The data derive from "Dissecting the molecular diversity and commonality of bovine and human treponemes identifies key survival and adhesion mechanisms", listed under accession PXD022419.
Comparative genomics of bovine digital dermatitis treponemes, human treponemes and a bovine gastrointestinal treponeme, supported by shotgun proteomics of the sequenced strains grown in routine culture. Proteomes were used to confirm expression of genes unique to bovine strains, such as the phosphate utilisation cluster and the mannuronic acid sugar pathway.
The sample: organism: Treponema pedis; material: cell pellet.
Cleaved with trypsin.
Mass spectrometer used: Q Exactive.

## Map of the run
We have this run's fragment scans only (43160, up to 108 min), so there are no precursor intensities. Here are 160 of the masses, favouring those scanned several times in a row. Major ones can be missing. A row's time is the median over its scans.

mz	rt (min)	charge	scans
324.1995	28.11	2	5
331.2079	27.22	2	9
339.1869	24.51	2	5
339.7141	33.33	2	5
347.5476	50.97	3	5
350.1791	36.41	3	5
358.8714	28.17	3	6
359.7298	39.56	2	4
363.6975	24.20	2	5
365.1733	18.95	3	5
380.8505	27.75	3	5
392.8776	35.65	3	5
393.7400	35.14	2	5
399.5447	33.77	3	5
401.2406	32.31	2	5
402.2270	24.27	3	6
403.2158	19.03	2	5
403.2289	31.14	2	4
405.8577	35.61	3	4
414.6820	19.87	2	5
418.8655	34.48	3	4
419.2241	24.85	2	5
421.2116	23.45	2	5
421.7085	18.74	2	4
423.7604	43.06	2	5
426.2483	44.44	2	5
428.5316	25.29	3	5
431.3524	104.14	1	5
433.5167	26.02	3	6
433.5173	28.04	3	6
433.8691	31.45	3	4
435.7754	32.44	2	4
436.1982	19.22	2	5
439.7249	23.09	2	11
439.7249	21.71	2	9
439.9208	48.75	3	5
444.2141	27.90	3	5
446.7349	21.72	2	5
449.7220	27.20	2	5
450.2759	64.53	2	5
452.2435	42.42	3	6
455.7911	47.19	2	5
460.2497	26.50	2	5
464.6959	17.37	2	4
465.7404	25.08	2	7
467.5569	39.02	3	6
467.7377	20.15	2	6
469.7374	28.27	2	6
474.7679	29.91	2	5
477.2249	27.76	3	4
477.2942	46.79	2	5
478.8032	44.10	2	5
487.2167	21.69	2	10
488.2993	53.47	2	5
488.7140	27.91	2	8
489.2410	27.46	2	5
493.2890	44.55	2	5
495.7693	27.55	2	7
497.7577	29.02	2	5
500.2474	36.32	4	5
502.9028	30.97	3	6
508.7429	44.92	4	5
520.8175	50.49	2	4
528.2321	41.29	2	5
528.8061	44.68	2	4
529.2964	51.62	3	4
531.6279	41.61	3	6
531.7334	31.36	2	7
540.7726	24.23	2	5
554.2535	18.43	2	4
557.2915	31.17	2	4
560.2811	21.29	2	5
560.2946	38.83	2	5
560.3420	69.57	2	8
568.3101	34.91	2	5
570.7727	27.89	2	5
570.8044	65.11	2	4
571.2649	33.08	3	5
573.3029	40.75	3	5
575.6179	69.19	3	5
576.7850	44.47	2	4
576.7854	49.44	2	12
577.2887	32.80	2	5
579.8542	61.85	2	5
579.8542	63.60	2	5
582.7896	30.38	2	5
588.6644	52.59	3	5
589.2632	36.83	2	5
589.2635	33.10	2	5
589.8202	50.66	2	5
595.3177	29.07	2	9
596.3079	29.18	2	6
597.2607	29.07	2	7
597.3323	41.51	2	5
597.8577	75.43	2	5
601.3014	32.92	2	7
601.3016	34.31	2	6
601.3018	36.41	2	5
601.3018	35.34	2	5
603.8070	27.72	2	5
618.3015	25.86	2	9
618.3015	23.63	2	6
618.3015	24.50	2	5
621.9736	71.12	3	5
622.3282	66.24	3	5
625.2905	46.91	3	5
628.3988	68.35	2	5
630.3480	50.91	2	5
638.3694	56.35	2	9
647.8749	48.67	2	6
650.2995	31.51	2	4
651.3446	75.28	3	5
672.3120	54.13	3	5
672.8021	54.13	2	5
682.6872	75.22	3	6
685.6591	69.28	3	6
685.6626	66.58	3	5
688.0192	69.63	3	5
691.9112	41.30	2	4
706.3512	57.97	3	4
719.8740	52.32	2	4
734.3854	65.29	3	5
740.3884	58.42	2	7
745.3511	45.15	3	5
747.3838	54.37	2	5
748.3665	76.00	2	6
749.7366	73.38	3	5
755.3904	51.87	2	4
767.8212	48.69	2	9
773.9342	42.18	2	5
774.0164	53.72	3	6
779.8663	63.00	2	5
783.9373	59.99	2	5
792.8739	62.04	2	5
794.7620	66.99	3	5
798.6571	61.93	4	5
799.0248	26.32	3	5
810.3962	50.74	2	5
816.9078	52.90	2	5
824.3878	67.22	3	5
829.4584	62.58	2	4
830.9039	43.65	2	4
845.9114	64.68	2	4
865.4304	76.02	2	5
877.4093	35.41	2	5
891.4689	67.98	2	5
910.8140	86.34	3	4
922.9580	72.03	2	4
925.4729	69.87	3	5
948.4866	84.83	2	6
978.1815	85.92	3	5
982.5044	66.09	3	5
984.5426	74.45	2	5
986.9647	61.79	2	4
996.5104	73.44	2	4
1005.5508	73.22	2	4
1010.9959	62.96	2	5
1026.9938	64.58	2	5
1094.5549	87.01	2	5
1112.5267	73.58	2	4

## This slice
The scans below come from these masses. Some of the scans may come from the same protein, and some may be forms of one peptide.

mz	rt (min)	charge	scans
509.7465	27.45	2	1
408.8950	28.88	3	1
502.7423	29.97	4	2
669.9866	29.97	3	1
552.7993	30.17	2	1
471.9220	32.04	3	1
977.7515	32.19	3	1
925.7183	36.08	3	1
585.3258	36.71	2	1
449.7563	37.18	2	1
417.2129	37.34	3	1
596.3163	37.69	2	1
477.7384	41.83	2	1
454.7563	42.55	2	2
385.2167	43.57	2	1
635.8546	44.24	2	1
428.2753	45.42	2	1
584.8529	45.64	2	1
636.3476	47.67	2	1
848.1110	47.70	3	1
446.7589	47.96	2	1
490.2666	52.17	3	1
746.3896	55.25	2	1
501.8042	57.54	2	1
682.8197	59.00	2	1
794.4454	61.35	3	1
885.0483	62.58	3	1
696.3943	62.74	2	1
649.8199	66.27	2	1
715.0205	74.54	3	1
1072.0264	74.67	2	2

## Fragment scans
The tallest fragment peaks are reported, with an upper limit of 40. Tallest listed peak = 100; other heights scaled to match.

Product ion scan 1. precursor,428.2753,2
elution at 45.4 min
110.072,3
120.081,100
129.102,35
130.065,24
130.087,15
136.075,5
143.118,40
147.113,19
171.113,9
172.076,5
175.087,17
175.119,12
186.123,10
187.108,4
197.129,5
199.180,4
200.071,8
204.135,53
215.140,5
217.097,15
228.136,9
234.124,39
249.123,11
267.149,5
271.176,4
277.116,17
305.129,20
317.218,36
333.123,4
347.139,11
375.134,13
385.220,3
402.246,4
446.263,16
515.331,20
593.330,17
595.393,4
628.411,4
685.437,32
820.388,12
Fragment ions:
m/z 143.12: a2
m/z 685.44: y6
m/z 515.33: y4
m/z 175.12: y1
m/z 171.11: b2
m/z 228.14: b3
m/z 271.18: y2-NH3
m/z 402.25: y3
m/z 628.41: y5
m/z 385.22: y3-NH3
Match: GLGIINIR
Estimated confidence: 99%
Protein: HPr kinase/phosphorylase (hprK, S6A2R6, Treponema pedis)

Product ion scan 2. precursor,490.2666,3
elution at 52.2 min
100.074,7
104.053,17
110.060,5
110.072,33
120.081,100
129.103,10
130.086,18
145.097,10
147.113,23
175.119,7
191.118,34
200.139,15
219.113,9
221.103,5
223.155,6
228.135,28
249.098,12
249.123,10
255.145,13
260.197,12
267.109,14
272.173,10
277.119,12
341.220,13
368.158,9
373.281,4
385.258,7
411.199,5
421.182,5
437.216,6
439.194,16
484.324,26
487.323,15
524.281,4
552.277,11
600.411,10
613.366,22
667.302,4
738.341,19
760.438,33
Fragment ions:
m/z 110.07: Imm-H
m/z 147.11: y1
m/z 738.34: b7
m/z 130.09: y1-NH3
m/z 104.05: Imm-M
m/z 439.19: b4
m/z 487.32: y4
m/z 341.22: INL internal
m/z 260.20: y2
m/z 552.28: b5
m/z 129.10: y1-H2O
m/z 600.41: y5
m/z 145.10: a2
m/z 368.16: TEH internal
m/z 437.22: HIAD internal
m/z 411.20: a4
m/z 421.18: b4-H2O
m/z 524.28: a5
m/z 373.28: y3
Match: ATEHIADMINLIK
Estimated confidence: 99%
Protein: Cysteine--tRNA ligase (cysS, S5ZYS9, Treponema pedis)
Probable second peptide in the scan: AFFEVLPR, 2+, precursor 489.78. Ions: y1 175.12, b2 219.11, y2 272.17, y3 385.26, y4 484.32, y5 613.37, y6 760.44

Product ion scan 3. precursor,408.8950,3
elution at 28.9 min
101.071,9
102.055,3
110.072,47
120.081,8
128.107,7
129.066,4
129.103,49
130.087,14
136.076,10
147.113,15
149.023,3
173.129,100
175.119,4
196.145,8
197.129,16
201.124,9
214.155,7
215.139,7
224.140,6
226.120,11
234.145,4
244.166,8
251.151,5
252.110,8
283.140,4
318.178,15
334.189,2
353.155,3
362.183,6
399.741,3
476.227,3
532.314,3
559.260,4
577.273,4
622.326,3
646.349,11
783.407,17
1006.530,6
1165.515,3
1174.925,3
Fragment ions:
m/z 173.13: a2
m/z 129.10: y1-H2O
m/z 110.07: Imm-H
m/z 783.41: y7
m/z 197.13: TL-H2O internal
m/z 147.11: y1
m/z 318.18: y3
m/z 130.09: y1-NH3
m/z 646.35: y6
m/z 201.12: b2
m/z 101.07: Imm-Q
m/z 252.11: HN internal
m/z 215.14: TL internal
m/z 1006.53: y9-H2O
m/z 251.15: LH internal
m/z 532.31: y5
m/z 353.16: HNT internal
Match: SLQLHNTLGNK
Estimated confidence: 99%
Protein: Cysteine--tRNA ligase (cysS, S5ZYS9, Treponema pedis)

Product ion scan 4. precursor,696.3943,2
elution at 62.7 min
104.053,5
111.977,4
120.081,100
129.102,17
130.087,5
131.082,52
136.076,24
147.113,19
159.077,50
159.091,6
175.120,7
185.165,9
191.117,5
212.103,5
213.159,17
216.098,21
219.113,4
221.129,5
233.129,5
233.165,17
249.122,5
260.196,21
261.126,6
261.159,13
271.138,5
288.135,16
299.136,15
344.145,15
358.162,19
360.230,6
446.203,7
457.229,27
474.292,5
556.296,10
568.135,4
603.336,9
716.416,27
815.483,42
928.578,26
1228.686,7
Fragment ions:
m/z 120.08: Imm-F
m/z 131.08: a2
m/z 159.08: b2
m/z 815.48: y7
m/z 716.42: y6
m/z 457.23: VLED internal
m/z 928.58: y8
m/z 260.20: y2
m/z 216.10: b3
m/z 358.16: LED internal
m/z 147.11: y1
m/z 233.17: FI-CO internal
m/z 129.10: y1-H2O
m/z 213.16: IV internal
m/z 344.15: EDV internal
m/z 299.14: b4-H2O
m/z 261.16: FI internal
m/z 603.34: y5
m/z 185.17: IV-CO internal
m/z 446.20: b5-H2O
m/z 360.23: FIV internal
m/z 474.29: y4
m/z 221.13: TF-CO internal
m/z 249.12: TF internal
m/z 130.09: y1-NH3
Match: SAGTFIVLEDVIK
Estimated confidence: 99%
Protein: Cysteine--tRNA ligase (cysS, S5ZYS9, Treponema pedis)

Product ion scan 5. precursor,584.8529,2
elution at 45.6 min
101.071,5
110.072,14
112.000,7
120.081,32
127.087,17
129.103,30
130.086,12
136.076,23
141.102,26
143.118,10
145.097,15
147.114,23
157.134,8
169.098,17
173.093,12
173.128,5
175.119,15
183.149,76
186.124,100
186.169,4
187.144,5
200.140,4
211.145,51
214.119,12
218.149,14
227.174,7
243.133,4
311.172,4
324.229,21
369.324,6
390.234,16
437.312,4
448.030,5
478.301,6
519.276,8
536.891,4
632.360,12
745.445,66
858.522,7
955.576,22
Fragment ions:
m/z 186.12: a2
m/z 183.15: PI-CO internal
m/z 745.45: y7
m/z 211.15: PI internal
m/z 129.10: y1-H2O
m/z 147.11: y1
m/z 955.58: y9
m/z 324.23: PII internal
m/z 390.23: y4
m/z 145.10: TA-CO internal
m/z 218.15: y2
m/z 173.09: TA internal
m/z 632.36: y6
m/z 130.09: y1-NH3
m/z 214.12: b2
m/z 519.28: y5
m/z 858.52: y8
m/z 227.17: II internal
m/z 478.30: y9²⁺
m/z 200.14: y2-H2O
m/z 437.31: PIIL internal
m/z 243.13: LE internal
m/z 311.17: b3
Match: NVPIILETAAK
Estimated confidence: 99%
Protein: HPr kinase/phosphorylase (hprK, S6A2R6, Treponema pedis)

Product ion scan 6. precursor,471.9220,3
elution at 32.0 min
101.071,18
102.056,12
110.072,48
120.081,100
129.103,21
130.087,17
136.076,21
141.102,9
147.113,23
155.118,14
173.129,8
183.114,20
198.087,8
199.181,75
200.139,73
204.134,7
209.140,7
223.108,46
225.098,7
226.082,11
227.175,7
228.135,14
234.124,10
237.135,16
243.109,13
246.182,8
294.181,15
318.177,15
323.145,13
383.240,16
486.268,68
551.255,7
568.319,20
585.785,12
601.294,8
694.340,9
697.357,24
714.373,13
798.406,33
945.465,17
Fragment ions:
m/z 120.08: Imm-F
m/z 199.18: a2
m/z 110.07: Imm-H
m/z 798.41: y7
m/z 697.36: y6
m/z 147.11: y1
m/z 129.10: y1-H2O
m/z 568.32: y5
m/z 101.07: Imm-Q
m/z 130.09: y1-NH3
m/z 945.47: y8
m/z 237.14: HV internal
m/z 383.24: y3
m/z 323.15: GQH internal
m/z 243.11: QN internal
m/z 585.79: y10-NH3²⁺
m/z 102.06: Imm-E
m/z 246.18: y2
m/z 209.14: HV-CO internal
m/z 227.18: b2
Match: LIQNFTEGQHVK
Estimated confidence: 99%
Protein: Transcription termination/antitermination protein NusG (nusG, S6A7Z4, Treponema pedis)
Probable second peptide in the scan: NLLDPANGK, 2+, precursor 471.26. Ions: y2 204.13, b2 228.14, y3 318.18, y5 486.27, y6 601.29, y7 714.37

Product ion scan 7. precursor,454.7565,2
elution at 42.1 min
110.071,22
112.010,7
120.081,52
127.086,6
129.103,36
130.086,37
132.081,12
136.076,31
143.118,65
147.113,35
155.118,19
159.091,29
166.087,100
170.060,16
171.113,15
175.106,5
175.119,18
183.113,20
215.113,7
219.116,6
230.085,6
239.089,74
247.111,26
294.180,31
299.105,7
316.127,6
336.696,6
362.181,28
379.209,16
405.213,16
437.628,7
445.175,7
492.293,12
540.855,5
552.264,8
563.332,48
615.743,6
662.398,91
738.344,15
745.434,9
Fragment ions:
m/z 662.40: y6
m/z 120.08: Imm-F
m/z 563.33: y5
m/z 362.18: y3-NH3
m/z 247.11: b2
m/z 183.11: b2-CH4SO
m/z 175.12: y1
m/z 379.21: y3
m/z 492.29: y4
m/z 745.43: y7-CH4SO
m/z 215.11: y2-NH3
m/z 219.12: a2
Match: VM[+15.9949]VAIFGR
Estimated confidence: 99%
Protein: Transcription termination/antitermination protein NusG (nusG, S6A7Z4, Treponema pedis)

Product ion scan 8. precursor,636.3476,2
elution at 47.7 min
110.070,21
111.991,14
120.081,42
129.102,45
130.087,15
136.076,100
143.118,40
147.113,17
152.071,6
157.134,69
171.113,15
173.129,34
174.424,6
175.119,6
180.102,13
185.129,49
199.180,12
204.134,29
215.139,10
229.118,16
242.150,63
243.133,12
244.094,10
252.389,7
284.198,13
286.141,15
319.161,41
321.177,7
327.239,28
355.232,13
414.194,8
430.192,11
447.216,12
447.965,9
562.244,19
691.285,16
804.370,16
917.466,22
Fragment ions:
m/z 157.13: a2
m/z 242.15: b3
m/z 185.13: b2
m/z 129.10: y1-H2O
m/z 319.16: y3
m/z 143.12: LG-CO internal
m/z 204.13: y2
m/z 327.24: a4
m/z 917.47: y8
m/z 562.24: y5
m/z 147.11: y1
m/z 804.37: y7
m/z 691.29: y6
m/z 171.11: LG internal
m/z 130.09: y1-NH3
m/z 355.23: b4
m/z 284.20: LGI internal
m/z 243.13: LE internal
m/z 447.22: y4
m/z 430.19: y4-NH3
m/z 244.09: DQ internal
m/z 215.14: LE-CO internal
Match: ALGIILEDQN[+0.9840]GK
Estimated confidence: 99%
Protein: Cysteine--tRNA ligase (cysS, S5ZYS9, Treponema pedis)

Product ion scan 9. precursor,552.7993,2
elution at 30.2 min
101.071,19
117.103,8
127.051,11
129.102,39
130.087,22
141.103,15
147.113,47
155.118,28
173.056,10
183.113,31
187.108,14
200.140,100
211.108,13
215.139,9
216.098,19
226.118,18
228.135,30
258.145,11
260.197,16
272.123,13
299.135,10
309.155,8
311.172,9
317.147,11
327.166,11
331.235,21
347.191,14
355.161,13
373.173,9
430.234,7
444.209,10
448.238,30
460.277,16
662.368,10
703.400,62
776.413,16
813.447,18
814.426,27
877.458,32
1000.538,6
Fragment ions:
m/z 200.14: a2
m/z 147.11: y1
m/z 129.10: y1-H2O
m/z 877.46: y8
m/z 448.24: y4
m/z 228.14: b2
m/z 130.09: y1-NH3
m/z 216.10: TN internal
m/z 776.41: y7
m/z 347.19: y3
m/z 211.11: b2-NH3
m/z 258.15: y2-H2O
m/z 317.15: TNT internal
m/z 299.14: TNT-H2O internal
m/z 662.37: y6
m/z 311.17: b3-H2O
m/z 215.14: LT internal
m/z 430.23: y4-H2O
Match: NLTNTLTAEK
Estimated confidence: 99%
Protein: Cysteine--tRNA ligase (cysS, S5ZYS9, Treponema pedis)

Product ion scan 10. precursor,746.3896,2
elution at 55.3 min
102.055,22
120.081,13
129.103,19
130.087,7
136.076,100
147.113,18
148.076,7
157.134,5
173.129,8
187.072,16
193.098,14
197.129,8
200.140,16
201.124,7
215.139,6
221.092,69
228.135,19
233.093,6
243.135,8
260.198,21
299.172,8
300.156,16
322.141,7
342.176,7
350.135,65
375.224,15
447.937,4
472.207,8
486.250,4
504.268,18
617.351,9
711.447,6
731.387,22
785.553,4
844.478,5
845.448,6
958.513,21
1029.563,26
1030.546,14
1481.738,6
Fragment ions:
m/z 136.08: Imm-Y
m/z 221.09: b2
m/z 350.14: b3
m/z 1029.56: y9
m/z 102.06: Imm-E
m/z 731.39: y6
m/z 958.51: y8
m/z 260.20: y2
m/z 228.14: NI internal
m/z 129.10: y1-H2O
m/z 147.11: y1
m/z 504.27: y4
m/z 300.16: GEL internal
m/z 200.14: NI-CO internal
m/z 187.07: GE internal
m/z 375.22: y3
m/z 193.10: a2
m/z 617.35: y5
m/z 243.14: EL internal
m/z 472.21: NLED internal
m/z 299.17: LAN internal
m/z 130.09: y1-NH3
m/z 342.18: NIN internal
m/z 322.14: a3
m/z 215.14: EL-CO internal
m/z 844.48: y7
Match: YGELANINLEDLK
Estimated confidence: 99%
Protein: Cysteine--tRNA ligase (cysS, S5ZYS9, Treponema pedis)

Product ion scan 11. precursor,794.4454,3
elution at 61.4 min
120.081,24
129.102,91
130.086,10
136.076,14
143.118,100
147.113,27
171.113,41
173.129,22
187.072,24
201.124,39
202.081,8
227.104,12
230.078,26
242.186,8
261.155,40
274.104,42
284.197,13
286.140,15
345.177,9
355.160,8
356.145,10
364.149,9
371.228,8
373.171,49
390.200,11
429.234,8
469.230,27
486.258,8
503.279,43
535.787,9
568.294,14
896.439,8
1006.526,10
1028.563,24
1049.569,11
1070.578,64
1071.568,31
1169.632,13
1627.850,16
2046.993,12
Fragment ions:
m/z 143.12: a2
m/z 129.10: y1-H2O
m/z 1070.58: y9
m/z 373.17: y3-NH3
m/z 503.28: y4
m/z 274.10: SGE internal
m/z 171.11: b2
m/z 261.16: y2
m/z 201.12: IS internal
m/z 469.23: PEEL internal
m/z 147.11: y1
m/z 187.07: GE internal
m/z 173.13: IS-CO internal
m/z 286.14: GEV internal
m/z 568.29: PEELV internal
m/z 1169.63: y10
m/z 284.20: b3
m/z 227.10: PE internal
m/z 1049.57: y19²⁺
m/z 390.20: y3
m/z 356.15: PEE internal
m/z 130.09: y1-NH3
m/z 535.79: y9²⁺
m/z 371.23: b4
m/z 242.19: IK internal
m/z 429.23: EVVT internal
m/z 486.26: y4-NH3
Match: GLISGEVVTDIKVPEELVIENK
Estimated confidence: 90%
Protein: Transcription termination/antitermination protein NusG (nusG, S6A7Z4, Treponema pedis)

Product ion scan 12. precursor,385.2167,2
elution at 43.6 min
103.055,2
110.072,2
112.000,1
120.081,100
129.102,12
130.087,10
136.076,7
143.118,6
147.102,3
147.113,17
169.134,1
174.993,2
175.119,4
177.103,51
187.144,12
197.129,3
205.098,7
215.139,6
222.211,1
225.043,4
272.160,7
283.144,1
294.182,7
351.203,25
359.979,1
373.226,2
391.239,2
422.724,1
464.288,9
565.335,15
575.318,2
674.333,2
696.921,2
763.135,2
Fragment ions:
m/z 120.08: Imm-F
m/z 177.10: a2
m/z 351.20: y3
m/z 147.11: y1
m/z 565.34: y5
m/z 129.10: y1-H2O
m/z 187.14: TL-CO internal
m/z 130.09: y1-NH3
m/z 464.29: y4
m/z 272.16: TLG internal
m/z 294.18: y2
m/z 205.10: b2
m/z 215.14: TL internal
m/z 197.13: TL-H2O internal
Match: GFTLGFK
Estimated confidence: 99%
Protein: Outer membrane protein beta-barrel domain-containing protein (TPE_0627, S5ZYJ0, Treponema pedis)

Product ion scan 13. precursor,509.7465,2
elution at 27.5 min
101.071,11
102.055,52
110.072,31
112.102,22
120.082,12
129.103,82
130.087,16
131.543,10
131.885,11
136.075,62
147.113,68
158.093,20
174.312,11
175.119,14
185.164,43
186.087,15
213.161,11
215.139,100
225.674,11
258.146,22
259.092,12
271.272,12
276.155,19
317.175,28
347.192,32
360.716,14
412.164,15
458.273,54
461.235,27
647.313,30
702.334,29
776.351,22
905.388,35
Fragment ions:
m/z 215.14: a2
m/z 129.10: y1-H2O
m/z 147.11: y1
m/z 102.06: Imm-E
m/z 347.19: y3
m/z 647.31: y5
m/z 461.24: y4
m/z 776.35: y6
m/z 258.15: y2-H2O
m/z 276.16: y2
m/z 130.09: y1-NH3
Match: LEEWNAEK
Estimated confidence: 99%
Protein: HPr kinase/phosphorylase (hprK, S6A2R6, Treponema pedis)

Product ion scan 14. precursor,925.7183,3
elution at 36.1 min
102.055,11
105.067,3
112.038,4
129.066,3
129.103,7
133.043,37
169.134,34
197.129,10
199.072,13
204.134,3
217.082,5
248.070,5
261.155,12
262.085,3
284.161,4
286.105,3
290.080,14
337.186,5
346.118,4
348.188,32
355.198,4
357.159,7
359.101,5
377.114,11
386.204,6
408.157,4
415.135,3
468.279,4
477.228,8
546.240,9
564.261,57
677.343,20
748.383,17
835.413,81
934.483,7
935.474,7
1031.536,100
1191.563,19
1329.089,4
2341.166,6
Fragment ions:
m/z 1031.54: y11
m/z 835.41: y9
m/z 564.26: y6
m/z 133.04: Imm-C(cam)
m/z 169.13: PV-CO internal
m/z 348.19: y4
m/z 677.34: y7
m/z 1191.56: y12
m/z 748.38: y8
m/z 290.08: C[+57.0215]E internal
m/z 199.07: ES-H2O internal
m/z 261.16: y3
m/z 102.06: Imm-E
m/z 377.11: SC[+57.0215]E internal
m/z 197.13: PV internal
m/z 546.24: b5
m/z 477.23: y5
m/z 934.48: y10
m/z 129.10: y1-H2O
m/z 357.16: C[+57.0215]PV internal
m/z 386.20: b4
m/z 217.08: ES internal
m/z 248.07: SC[+57.0215] internal
m/z 359.10: SC[+57.0215]E-H2O internal
m/z 284.16: PVS internal
m/z 355.20: PVSA internal
m/z 468.28: PVSAI internal
m/z 346.12: NAC[+57.0215] internal
m/z 204.13: y2
m/z 262.09: C[+57.0215]T internal
Match: ISNAC[+57.0215]TNC[+57.0215]ASC[+57.0215]ESEC[+57.0215]PVSAISESGGK
Estimated confidence: 99%
Protein: Ferredoxin, 2(4Fe-4S) (TPE_2357, S6A4V7, Treponema pedis)

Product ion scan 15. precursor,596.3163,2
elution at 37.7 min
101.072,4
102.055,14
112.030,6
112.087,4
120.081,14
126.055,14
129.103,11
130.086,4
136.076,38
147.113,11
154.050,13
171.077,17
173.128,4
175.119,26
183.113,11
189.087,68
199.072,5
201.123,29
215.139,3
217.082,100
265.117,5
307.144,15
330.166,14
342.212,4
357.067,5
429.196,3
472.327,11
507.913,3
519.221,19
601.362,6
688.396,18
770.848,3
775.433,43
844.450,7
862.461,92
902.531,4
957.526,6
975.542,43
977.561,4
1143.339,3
Fragment ions:
m/z 217.08: b2
m/z 862.46: y8
m/z 189.09: a2
m/z 975.54: y9
m/z 775.43: y7
m/z 201.12: LS internal
m/z 175.12: y1
m/z 688.40: y6
m/z 102.06: Imm-E
m/z 330.17: b3
m/z 183.11: LS-H2O internal
m/z 472.33: y4
m/z 844.45: y8-H2O
m/z 601.36: y5
m/z 957.53: y9-H2O
m/z 199.07: b2-H2O
m/z 173.13: LS-CO internal
m/z 342.21: y3-NH3
m/z 112.09: Imm-R-NH3
Match: SELSSSELALR
Estimated confidence: 99%
Protein: HPr kinase/phosphorylase (hprK, S6A2R6, Treponema pedis)

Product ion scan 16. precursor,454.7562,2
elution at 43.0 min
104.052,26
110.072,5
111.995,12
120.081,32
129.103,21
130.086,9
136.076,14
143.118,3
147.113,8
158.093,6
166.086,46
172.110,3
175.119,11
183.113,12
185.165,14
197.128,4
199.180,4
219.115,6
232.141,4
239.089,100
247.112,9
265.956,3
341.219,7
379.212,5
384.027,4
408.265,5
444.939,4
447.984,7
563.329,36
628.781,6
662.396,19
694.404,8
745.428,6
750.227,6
Same precursor as scan 7. Recurring here: that scan's b2, y1, y3, y5 and y6.
Fragment ions:
m/z 563.33: y5
m/z 120.08: Imm-F
m/z 104.05: Imm-M
m/z 662.40: y6
m/z 183.11: b2-CH4SO
m/z 175.12: y1
m/z 247.11: b2
m/z 219.12: a2
m/z 158.09: y1-NH3
m/z 379.21: y3
m/z 232.14: y2
Match: VM[+15.9949]VAIFGR
Estimated confidence: 99%
Protein: Transcription termination/antitermination protein NusG (nusG, S6A7Z4, Treponema pedis)

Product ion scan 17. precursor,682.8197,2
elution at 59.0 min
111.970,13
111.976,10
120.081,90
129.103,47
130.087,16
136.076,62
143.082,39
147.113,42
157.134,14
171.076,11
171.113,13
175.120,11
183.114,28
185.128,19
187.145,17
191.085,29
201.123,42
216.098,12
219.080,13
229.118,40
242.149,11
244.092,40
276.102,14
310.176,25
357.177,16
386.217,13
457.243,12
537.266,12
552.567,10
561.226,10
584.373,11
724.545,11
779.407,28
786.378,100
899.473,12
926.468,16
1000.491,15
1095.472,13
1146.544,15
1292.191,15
Fragment ions:
m/z 120.08: Imm-F
m/z 136.08: Imm-Y
m/z 191.09: a2
m/z 779.41: y7
m/z 926.47: y8
m/z 1146.54: y10
m/z 276.10: b3
m/z 219.08: b2
m/z 175.12: y1
Match: SMGYFSALEFGR
Estimated confidence: 75%
Protein: HPr kinase/phosphorylase (hprK, S6A2R6, Treponema pedis), if the peptide is right

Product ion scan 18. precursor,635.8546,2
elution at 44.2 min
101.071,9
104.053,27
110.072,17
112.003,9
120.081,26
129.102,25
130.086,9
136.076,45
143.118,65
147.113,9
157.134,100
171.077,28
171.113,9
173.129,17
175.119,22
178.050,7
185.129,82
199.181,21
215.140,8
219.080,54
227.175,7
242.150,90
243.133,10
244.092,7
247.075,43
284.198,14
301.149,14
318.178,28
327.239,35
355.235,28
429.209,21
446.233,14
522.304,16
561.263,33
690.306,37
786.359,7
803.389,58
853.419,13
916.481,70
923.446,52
Relative to scan 8, this peptide measures about 0.99 Da lighter. Shared peaks include scan 8's b2, b3, b4 and y1. Moved by the same mass: scan 8's y3 to 318.18, y4 to 446.23, y5 to 561.26, y6 to 690.31, y7 to 803.39.
Fragment ions:
m/z 157.13: a2
m/z 242.15: b3
m/z 185.13: b2
m/z 916.48: y8
m/z 143.12: LG-CO internal
m/z 803.39: y7
m/z 690.31: y6
m/z 327.24: a4
m/z 561.26: y5
m/z 355.24: b4
m/z 318.18: y3
m/z 129.10: y1-H2O
m/z 199.18: II-CO internal
m/z 429.21: y4-NH3
m/z 284.20: LGI internal
m/z 446.23: y4
m/z 301.15: y3-NH3
m/z 243.13: LE internal
m/z 171.11: LG internal
m/z 130.09: y1-NH3
m/z 101.07: Imm-Q
m/z 147.11: y1
m/z 215.14: LE-CO internal
m/z 786.36: y7-NH3
m/z 244.09: DQ internal
m/z 227.18: II internal
Match: ALGIILEDQNGK
Estimated confidence: 99%
Protein: Cysteine--tRNA ligase (cysS, S5ZYS9, Treponema pedis)

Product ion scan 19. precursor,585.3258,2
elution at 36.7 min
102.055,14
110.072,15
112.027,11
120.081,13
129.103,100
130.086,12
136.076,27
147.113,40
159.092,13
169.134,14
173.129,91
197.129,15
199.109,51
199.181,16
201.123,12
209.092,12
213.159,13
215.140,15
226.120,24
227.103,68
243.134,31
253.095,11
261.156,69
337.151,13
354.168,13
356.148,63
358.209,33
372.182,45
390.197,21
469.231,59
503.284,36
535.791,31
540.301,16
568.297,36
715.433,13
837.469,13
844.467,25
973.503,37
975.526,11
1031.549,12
Against scan 11, the neutral mass is about 1211.68 Da lighter. Shared peaks include scan 11's y1, y2, y3, y4 and y9²⁺.
Fragment ions:
m/z 129.10: y1-H2O
m/z 261.16: y2
m/z 356.15: PEE internal
m/z 469.23: PEEL internal
m/z 372.18: y3-H2O
m/z 147.11: y1
m/z 568.30: b5
m/z 503.28: y4
m/z 535.79: y9²⁺
m/z 844.47: y7
m/z 390.20: y3
m/z 540.30: a5
m/z 197.13: b2
m/z 102.06: Imm-E
m/z 169.13: a2
m/z 715.43: y6
m/z 130.09: y1-NH3
Match: VPEELVIENK
Estimated confidence: 99%
Protein: Transcription termination/antitermination protein NusG (nusG, S6A7Z4, Treponema pedis)

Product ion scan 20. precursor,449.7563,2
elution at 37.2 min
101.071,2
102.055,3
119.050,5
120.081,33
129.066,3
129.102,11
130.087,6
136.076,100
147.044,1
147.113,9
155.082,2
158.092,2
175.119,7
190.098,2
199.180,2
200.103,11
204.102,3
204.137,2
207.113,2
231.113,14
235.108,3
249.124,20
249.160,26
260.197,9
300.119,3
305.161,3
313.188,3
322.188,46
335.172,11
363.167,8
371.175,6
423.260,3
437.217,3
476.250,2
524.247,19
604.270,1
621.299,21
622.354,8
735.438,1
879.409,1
Fragment ions:
m/z 136.08: Imm-Y
m/z 249.16: a2
m/z 621.30: b6-H2O
m/z 200.10: GAA internal
m/z 129.10: y1-H2O
m/z 147.11: y1
m/z 260.20: y2
m/z 363.17: GAAY internal
m/z 622.35: y6
m/z 130.09: y1-NH3
m/z 313.19: LGAA internal
m/z 235.11: AY internal
m/z 423.26: y3
m/z 129.07: GA internal
m/z 207.11: AY-CO internal
m/z 101.07: GA-CO internal
m/z 476.25: b5
m/z 735.44: y7
Match: YLGAAYIK
Estimated confidence: 99%
Protein: Outer membrane protein beta-barrel domain-containing protein (TPE_0627, S5ZYJ0, Treponema pedis)

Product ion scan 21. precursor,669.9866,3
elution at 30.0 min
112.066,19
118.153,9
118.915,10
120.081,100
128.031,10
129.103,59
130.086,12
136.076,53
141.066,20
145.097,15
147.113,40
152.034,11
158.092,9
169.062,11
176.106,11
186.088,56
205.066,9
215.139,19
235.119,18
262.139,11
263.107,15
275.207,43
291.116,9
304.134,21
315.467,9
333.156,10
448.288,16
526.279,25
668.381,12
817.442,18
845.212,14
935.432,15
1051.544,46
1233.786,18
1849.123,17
Fragment ions:
m/z 120.08: Imm-F
m/z 129.10: y1-H2O
m/z 186.09: b2
m/z 136.08: Imm-Y
m/z 1051.54: y9
m/z 275.21: y2
m/z 147.11: y1
m/z 526.28: y9²⁺
m/z 235.12: PH internal
m/z 817.44: y7
m/z 130.09: y1-NH3
m/z 169.06: b2-NH3
m/z 333.16: b3
m/z 158.09: a2
Match: ANFTGSYTDPHINEADKK
Estimated confidence: 90%
Protein: Outer membrane protein beta-barrel domain-containing protein (TPE_0627, S5ZYJ0, Treponema pedis)

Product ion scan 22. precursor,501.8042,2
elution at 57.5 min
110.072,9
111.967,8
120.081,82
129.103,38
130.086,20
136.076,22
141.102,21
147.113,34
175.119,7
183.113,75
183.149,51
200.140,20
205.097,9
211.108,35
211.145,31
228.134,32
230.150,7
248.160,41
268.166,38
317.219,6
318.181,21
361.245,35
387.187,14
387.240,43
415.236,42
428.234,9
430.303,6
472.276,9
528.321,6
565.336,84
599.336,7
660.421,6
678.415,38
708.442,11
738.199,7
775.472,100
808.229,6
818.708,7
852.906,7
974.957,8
Fragment ions:
m/z 775.47: y7
m/z 565.34: y5
m/z 120.08: Imm-F
m/z 183.15: PL-CO internal
m/z 415.24: PLGF internal
m/z 248.16: y2
m/z 678.42: y6
m/z 129.10: y1-H2O
m/z 268.17: PLG internal
m/z 361.25: y3
m/z 211.11: b2-NH3
m/z 147.11: y1
m/z 228.13: b2
m/z 211.15: PL internal
m/z 318.18: LGF internal
m/z 200.14: a2
m/z 130.09: y1-NH3
m/z 205.10: GF internal
m/z 230.15: y2-H2O
m/z 528.32: PLGFL internal
Match: INPLGFLTK
Estimated confidence: 99%
Protein: Outer membrane protein beta-barrel domain-containing protein (TPE_0627, S5ZYJ0, Treponema pedis)

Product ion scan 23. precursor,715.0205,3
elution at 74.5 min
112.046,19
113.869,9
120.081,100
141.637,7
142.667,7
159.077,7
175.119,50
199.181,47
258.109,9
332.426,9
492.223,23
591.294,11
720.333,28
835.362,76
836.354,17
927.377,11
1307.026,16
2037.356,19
Fragment ions:
m/z 120.08: Imm-F
m/z 835.36: y7
m/z 175.12: y1
m/z 199.18: a2
m/z 720.33: y6
m/z 492.22: y4
m/z 591.29: y5
m/z 258.11: EGA internal
m/z 159.08: AS internal
Match: IIEGAFASFTGTIDEVMADR
Estimated confidence: 90%
Protein: Transcription termination/antitermination protein NusG (nusG, S6A7Z4, Treponema pedis)

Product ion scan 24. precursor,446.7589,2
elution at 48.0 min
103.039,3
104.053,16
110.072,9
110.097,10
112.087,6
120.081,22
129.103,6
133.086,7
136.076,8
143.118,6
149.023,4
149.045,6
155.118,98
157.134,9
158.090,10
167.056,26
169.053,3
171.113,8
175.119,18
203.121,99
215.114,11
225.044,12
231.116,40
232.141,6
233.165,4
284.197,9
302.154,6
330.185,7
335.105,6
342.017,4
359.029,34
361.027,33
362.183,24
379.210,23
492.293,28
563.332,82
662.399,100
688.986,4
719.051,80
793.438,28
Compared with scan 16, this peptide measures about 15.99 Da lighter. Recurring here: scan 16's y1, y2, y3, y5 and y6. Moved by the same mass: that scan's b2 to 231.12.
Fragment ions:
m/z 662.40: y6
m/z 203.12: a2
m/z 563.33: y5
m/z 231.12: b2
m/z 793.44: y7
m/z 492.29: y4
m/z 362.18: y3-NH3
m/z 379.21: y3
m/z 120.08: Imm-F
m/z 175.12: y1
m/z 104.05: Imm-M
m/z 215.11: y2-NH3
m/z 158.09: y1-NH3
m/z 284.20: VAI internal
m/z 171.11: VA internal
m/z 330.19: b3
m/z 232.14: y2
m/z 143.12: VA-CO internal
m/z 112.09: Imm-R-NH3
m/z 302.15: MVA internal
Match: VMVAIFGR
Estimated confidence: 99%
Protein: Transcription termination/antitermination protein NusG (nusG, S6A7Z4, Treponema pedis)

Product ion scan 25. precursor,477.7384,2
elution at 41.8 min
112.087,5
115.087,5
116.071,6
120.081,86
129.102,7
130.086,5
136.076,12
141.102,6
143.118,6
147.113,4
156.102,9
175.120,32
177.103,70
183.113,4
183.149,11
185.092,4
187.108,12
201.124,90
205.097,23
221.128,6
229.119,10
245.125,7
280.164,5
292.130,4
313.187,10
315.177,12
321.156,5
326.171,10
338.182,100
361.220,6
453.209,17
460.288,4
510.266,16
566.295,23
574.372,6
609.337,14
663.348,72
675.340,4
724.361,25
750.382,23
Fragment ions:
m/z 338.18: y2
m/z 201.12: LD-CO internal
m/z 120.08: Imm-F
m/z 663.35: y5
m/z 177.10: a2
m/z 175.12: y1
m/z 205.10: b2
m/z 750.38: y6
m/z 566.30: y4
m/z 453.21: y3
m/z 136.08: Imm-Y
m/z 229.12: LD internal
m/z 326.17: PLD internal
m/z 112.09: Imm-R-NH3
m/z 321.16: y2-NH3
m/z 185.09: SP internal
m/z 292.13: b3
Match: GFSPLDYR
Estimated confidence: 99%
Protein: Cysteine--tRNA ligase (cysS, S5ZYS9, Treponema pedis)

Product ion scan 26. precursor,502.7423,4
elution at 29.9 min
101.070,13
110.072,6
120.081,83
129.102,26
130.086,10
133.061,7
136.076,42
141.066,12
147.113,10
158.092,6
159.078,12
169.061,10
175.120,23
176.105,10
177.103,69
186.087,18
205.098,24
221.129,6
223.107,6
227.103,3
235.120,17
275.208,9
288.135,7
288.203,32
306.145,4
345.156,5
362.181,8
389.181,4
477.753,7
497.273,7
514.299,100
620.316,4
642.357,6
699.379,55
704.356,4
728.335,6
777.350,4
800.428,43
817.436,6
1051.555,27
The same neutral mass as scan 21, in a different charge state and at about the same time. Recurring here: scan 21's b2, y1, y2, y7 and y9.
Fragment ions:
m/z 120.08: Imm-F
m/z 136.08: Imm-Y
m/z 1051.56: y9
m/z 129.10: y1-H2O
m/z 186.09: b2
m/z 147.11: y1
m/z 169.06: b2-NH3
m/z 130.09: y1-NH3
m/z 275.21: y2
m/z 477.75: y8²⁺
m/z 158.09: a2
m/z 817.44: y7
m/z 110.07: Imm-H
m/z 704.36: y6
Match: ANFTGSYTDPHINEADKK
Estimated confidence: 90%
Protein: Outer membrane protein beta-barrel domain-containing protein (TPE_0627, S5ZYJ0, Treponema pedis)
Probable second peptide in the scan: GFTGQPEIR, 2+, precursor 502.76. Ions: y1 175.12, b2 205.10, y2 288.20, b3 306.15, y4 514.30, y5 642.36, y6 699.38, y7 800.43

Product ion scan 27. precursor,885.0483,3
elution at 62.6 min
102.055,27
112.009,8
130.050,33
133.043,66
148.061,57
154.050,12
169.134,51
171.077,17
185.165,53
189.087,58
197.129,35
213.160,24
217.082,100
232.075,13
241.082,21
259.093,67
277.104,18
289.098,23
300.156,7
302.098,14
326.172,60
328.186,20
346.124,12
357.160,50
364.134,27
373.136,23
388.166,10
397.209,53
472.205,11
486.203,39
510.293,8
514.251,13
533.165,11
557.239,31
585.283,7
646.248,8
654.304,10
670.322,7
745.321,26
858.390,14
Fragment ions:
m/z 259.09: y2-H2O
m/z 133.04: Imm-C(cam)
m/z 326.17: PVE internal
m/z 148.06: y1
m/z 397.21: PVEA internal
m/z 185.17: a2
m/z 357.16: VC[+57.0215]P internal
m/z 486.20: C[+57.0215]PVE internal
m/z 130.05: y1-H2O
m/z 364.13: y3
m/z 102.06: Imm-E
m/z 745.32: b7
m/z 213.16: b2
m/z 373.14: DADA internal
m/z 289.10: C[+57.0215]GA internal
m/z 328.19: b3
m/z 277.10: y2
m/z 302.10: DAD internal
m/z 514.25: b5
m/z 346.12: y3-H2O
m/z 388.17: C[+57.0215]AGV internal
m/z 510.29: PVEAI internal
m/z 300.16: IDA internal
m/z 585.28: b6
Match: VIDADAC[+57.0215]ISC[+57.0215]GAC[+57.0215]AGVC[+57.0215]PVEAISEE
Estimated confidence: 90%
Protein: Ferredoxin, 2(4Fe-4S) (TPE_2357, S6A4V7, Treponema pedis)

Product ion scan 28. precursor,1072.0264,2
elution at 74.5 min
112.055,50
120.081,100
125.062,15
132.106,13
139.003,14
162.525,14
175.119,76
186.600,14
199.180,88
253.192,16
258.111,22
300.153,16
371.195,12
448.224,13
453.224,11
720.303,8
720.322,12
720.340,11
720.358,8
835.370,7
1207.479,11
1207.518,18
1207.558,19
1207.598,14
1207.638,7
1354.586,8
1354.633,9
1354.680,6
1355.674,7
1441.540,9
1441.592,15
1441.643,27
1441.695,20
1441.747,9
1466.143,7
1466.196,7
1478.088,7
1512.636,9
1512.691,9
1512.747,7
The same neutral mass as scan 23, at another charge and at about the same time. Recurring here: that scan's y1, y6 and y7.
Fragment ions:
m/z 120.08: Imm-F
m/z 199.18: a2
m/z 175.12: y1
m/z 1441.64: y13
m/z 258.11: EGA internal
m/z 1207.56: y11
m/z 300.15: IEG internal
m/z 371.20: IEGA internal
m/z 720.34: y6
m/z 1512.69: y14
m/z 1354.63: y12
m/z 835.37: y7
Match: IIEGAFASFTGTIDEVMADR
Estimated confidence: 90%
Protein: Transcription termination/antitermination protein NusG (nusG, S6A7Z4, Treponema pedis)

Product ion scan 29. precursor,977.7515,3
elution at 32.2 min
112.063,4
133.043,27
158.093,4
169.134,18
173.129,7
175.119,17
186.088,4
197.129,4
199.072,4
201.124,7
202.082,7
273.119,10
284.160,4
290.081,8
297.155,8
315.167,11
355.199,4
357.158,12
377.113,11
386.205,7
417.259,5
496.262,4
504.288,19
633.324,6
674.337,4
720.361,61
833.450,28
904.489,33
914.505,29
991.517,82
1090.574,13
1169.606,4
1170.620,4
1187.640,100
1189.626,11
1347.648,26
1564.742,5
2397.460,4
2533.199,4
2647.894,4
Against scan 14, this peptide measures about 156.10 Da heavier. Shared peaks include scan 14's b4. Moved by the same mass: that scan's y3 to 417.26 (y4 here), y4 to 504.29 (y5 here), y5 to 633.32 (y6 here), y6 to 720.36 (y7 here), y7 to 833.45 (y8 here).
Fragment ions:
m/z 1187.64: y12
m/z 991.52: y10
m/z 720.36: y7
m/z 904.49: y9
m/z 833.45: y8
m/z 133.04: Imm-C(cam)
m/z 1347.65: y13
m/z 504.29: y5
m/z 169.13: PV-CO internal
m/z 175.12: y1
m/z 1090.57: y11
m/z 357.16: C[+57.0215]PV internal
m/z 315.17: b3
m/z 377.11: SC[+57.0215]E internal
m/z 273.12: SNA internal
m/z 290.08: C[+57.0215]E internal
m/z 297.16: b3-H2O
m/z 386.21: b4
m/z 173.13: a2
m/z 201.12: b2
m/z 202.08: SN internal
m/z 633.32: y6
m/z 417.26: y4
m/z 674.34: y13²⁺
m/z 355.20: PVSA internal
m/z 197.13: PV internal
m/z 1170.62: y12-NH3
m/z 158.09: y1-NH3
m/z 186.09: NA internal
m/z 284.16: PVS internal
m/z 496.26: y10²⁺
Match: ISNAC[+57.0215]TNC[+57.0215]ASC[+57.0215]ESEC[+57.0215]PVSAISESGGKR
Estimated confidence: 99%
Protein: Ferredoxin, 2(4Fe-4S) (TPE_2357, S6A4V7, Treponema pedis)

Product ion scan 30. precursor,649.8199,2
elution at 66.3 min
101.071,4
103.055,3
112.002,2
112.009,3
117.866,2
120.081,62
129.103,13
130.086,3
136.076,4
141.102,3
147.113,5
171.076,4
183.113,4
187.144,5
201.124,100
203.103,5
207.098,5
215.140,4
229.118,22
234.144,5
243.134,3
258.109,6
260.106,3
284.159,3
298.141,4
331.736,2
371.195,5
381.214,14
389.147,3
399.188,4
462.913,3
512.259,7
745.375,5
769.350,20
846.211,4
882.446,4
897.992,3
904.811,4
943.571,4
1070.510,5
Fragment ions:
m/z 201.12: a2
m/z 120.08: Imm-F
m/z 229.12: b2
m/z 769.35: y6
m/z 381.21: y3
m/z 129.10: y1-H2O
m/z 512.26: y4
m/z 258.11: EQ internal
m/z 187.14: TI-CO internal
m/z 234.14: y2
m/z 1070.51: y9
m/z 147.11: y1
m/z 371.20: IEQ internal
m/z 101.07: Imm-Q
m/z 215.14: TI internal
m/z 882.45: y7
m/z 399.19: b4-H2O
m/z 298.14: b3-H2O
m/z 389.15: EQM internal
m/z 130.09: y1-NH3
m/z 243.13: IE internal
m/z 260.11: QM internal
Match: DLSTIEQMFSK
Estimated confidence: 99%
Protein: HPr kinase/phosphorylase (hprK, S6A2R6, Treponema pedis)

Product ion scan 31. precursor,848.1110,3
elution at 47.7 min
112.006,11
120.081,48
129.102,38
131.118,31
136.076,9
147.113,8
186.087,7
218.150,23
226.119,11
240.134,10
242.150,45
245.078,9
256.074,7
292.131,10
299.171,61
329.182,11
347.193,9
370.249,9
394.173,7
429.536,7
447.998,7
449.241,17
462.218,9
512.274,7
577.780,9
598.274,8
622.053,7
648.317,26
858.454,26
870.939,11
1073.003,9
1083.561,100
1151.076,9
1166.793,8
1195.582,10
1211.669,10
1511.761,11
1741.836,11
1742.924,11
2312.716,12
Fragment ions:
m/z 1083.56: y10
m/z 299.17: b3
m/z 120.08: Imm-F
m/z 242.15: b2
m/z 129.10: y1-H2O
m/z 648.32: y6
m/z 858.45: y8
m/z 218.15: y2
m/z 1511.76: y14
m/z 870.94: y17²⁺
m/z 329.18: y3-H2O
m/z 226.12: PQ internal
m/z 292.13: SGF internal
m/z 1211.67: y11
m/z 1151.08: y23²⁺
m/z 462.22: y4
m/z 245.08: DE internal
m/z 347.19: y3
m/z 147.11: y1
m/z 512.27: PISVD internal
m/z 186.09: QG internal
Match: IQGVSGFLGTAGNEKPQPISVDEAK
Estimated confidence: 99%
Protein: Transcription termination/antitermination protein NusG (nusG, S6A7Z4, Treponema pedis)

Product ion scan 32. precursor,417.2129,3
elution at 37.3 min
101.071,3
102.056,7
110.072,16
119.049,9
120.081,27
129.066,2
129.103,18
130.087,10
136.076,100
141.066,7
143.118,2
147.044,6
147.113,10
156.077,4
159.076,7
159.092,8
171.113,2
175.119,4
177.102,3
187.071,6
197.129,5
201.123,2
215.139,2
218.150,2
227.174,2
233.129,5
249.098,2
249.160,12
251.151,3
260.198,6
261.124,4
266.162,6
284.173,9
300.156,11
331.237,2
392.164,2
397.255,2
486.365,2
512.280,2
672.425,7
Fragment ions:
m/z 136.08: Imm-Y
m/z 120.08: Imm-F
m/z 129.10: y1-H2O
m/z 110.07: Imm-H
m/z 249.16: a2
m/z 300.16: LGE internal
m/z 147.11: y1
m/z 130.09: y1-NH3
m/z 284.17: y2
m/z 159.08: GE-CO internal
m/z 102.06: Imm-E
m/z 266.16: y2-H2O
m/z 187.07: GE internal
m/z 101.07: Imm-Q
m/z 251.15: IH internal
m/z 397.26: y3
m/z 512.28: y4
m/z 171.11: LG internal
m/z 143.12: LG-CO internal
Match: YLGEQFDIHK
Estimated confidence: 90%
Protein: Cysteine--tRNA ligase (cysS, S5ZYS9, Treponema pedis)

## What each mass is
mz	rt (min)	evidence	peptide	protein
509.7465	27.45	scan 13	LEEWNAEK	hprK
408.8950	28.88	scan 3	SLQLHNTLGNK	cysS
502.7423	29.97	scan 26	ANFTGSYTDPHINEADKK	Outer membrane protein beta-barrel domain-containing protein (S5ZYJ0)
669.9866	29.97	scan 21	ANFTGSYTDPHINEADKK	Outer membrane protein beta-barrel domain-containing protein (S5ZYJ0)
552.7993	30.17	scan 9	NLTNTLTAEK	cysS
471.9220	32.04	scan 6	LIQNFTEGQHVK	nusG
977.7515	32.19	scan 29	ISNAC[+57.0215]TNC[+57.0215]ASC[+57.0215]ESEC[+57.0215]PVSAISESGGKR	Ferredoxin, 2(4Fe-4S) (S6A4V7)
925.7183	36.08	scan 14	ISNAC[+57.0215]TNC[+57.0215]ASC[+57.0215]ESEC[+57.0215]PVSAISESGGK	Ferredoxin, 2(4Fe-4S) (S6A4V7)
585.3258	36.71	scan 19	VPEELVIENK	nusG
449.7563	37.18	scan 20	YLGAAYIK	Outer membrane protein beta-barrel domain-containing protein (S5ZYJ0)
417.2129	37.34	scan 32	YLGEQFDIHK	cysS
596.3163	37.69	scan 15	SELSSSELALR	hprK
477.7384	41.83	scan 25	GFSPLDYR	cysS
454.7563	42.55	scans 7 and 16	VM[+15.9949]VAIFGR	nusG
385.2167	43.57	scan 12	GFTLGFK	Outer membrane protein beta-barrel domain-containing protein (S5ZYJ0)
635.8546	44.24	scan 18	ALGIILEDQNGK	cysS
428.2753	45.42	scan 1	GLGIINIR	hprK
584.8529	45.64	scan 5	NVPIILETAAK	hprK
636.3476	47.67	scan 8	ALGIILEDQN[+0.9840]GK	cysS
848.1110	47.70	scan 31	IQGVSGFLGTAGNEKPQPISVDEAK	nusG
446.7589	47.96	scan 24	VMVAIFGR	nusG
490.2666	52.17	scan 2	ATEHIADMINLIK	cysS
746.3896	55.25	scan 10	YGELANINLEDLK	cysS
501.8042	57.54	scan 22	INPLGFLTK	Outer membrane protein beta-barrel domain-containing protein (S5ZYJ0)
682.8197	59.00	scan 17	SMGYFSALEFGR (uncertain)	hprK, if the peptide is right
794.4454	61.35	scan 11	GLISGEVVTDIKVPEELVIENK	nusG
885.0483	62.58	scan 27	VIDADAC[+57.0215]ISC[+57.0215]GAC[+57.0215]AGVC[+57.0215]PVEAISEE	Ferredoxin, 2(4Fe-4S) (S6A4V7)
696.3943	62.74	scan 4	SAGTFIVLEDVIK	cysS
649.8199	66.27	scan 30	DLSTIEQMFSK	hprK
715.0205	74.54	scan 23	IIEGAFASFTGTIDEVMADR	nusG
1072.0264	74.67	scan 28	IIEGAFASFTGTIDEVMADR	nusG

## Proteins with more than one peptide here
- Scans 1, 5, 13, 15 and 30: 5 peptides of HPr kinase/phosphorylase (hprK, S6A2R6, Treponema pedis). These scans cover residues 80-90, 121-131, 215-222, 242-249 and 280-290 of its 329 residues. Scan 17 may belong here too.
- Scans 2, 3, 4, 8, 9, 10, 18, 25 and 32: 8 peptides of Cysteine--tRNA ligase (cysS, S5ZYS9, Treponema pedis). These scans cover residues 2-12, 125-137, 162-174, 229-238, 283-295, 297-304, 354-363 and 478-489 of its 495 residues.
- Scans 6, 7, 11, 16, 19, 23, 24, 28 and 31: 6 peptides of Transcription termination/antitermination protein NusG (nusG, S6A7Z4, Treponema pedis). These scans cover residues 29-50, 87-111, 128-159 and 164-171 of its 185 residues.
- Scans 12, 20, 21, 22 and 26: 4 peptides of Outer membrane protein beta-barrel domain-containing protein (TPE_0627, S5ZYJ0, Treponema pedis). These scans cover residues 26-58 and 203-211 of its 293 residues.
- Scans 14, 27 and 29: 3 peptides of Ferredoxin, 2(4Fe-4S) (TPE_2357, S6A4V7, Treponema pedis). These scans cover residues 7-58 of its 58 residues.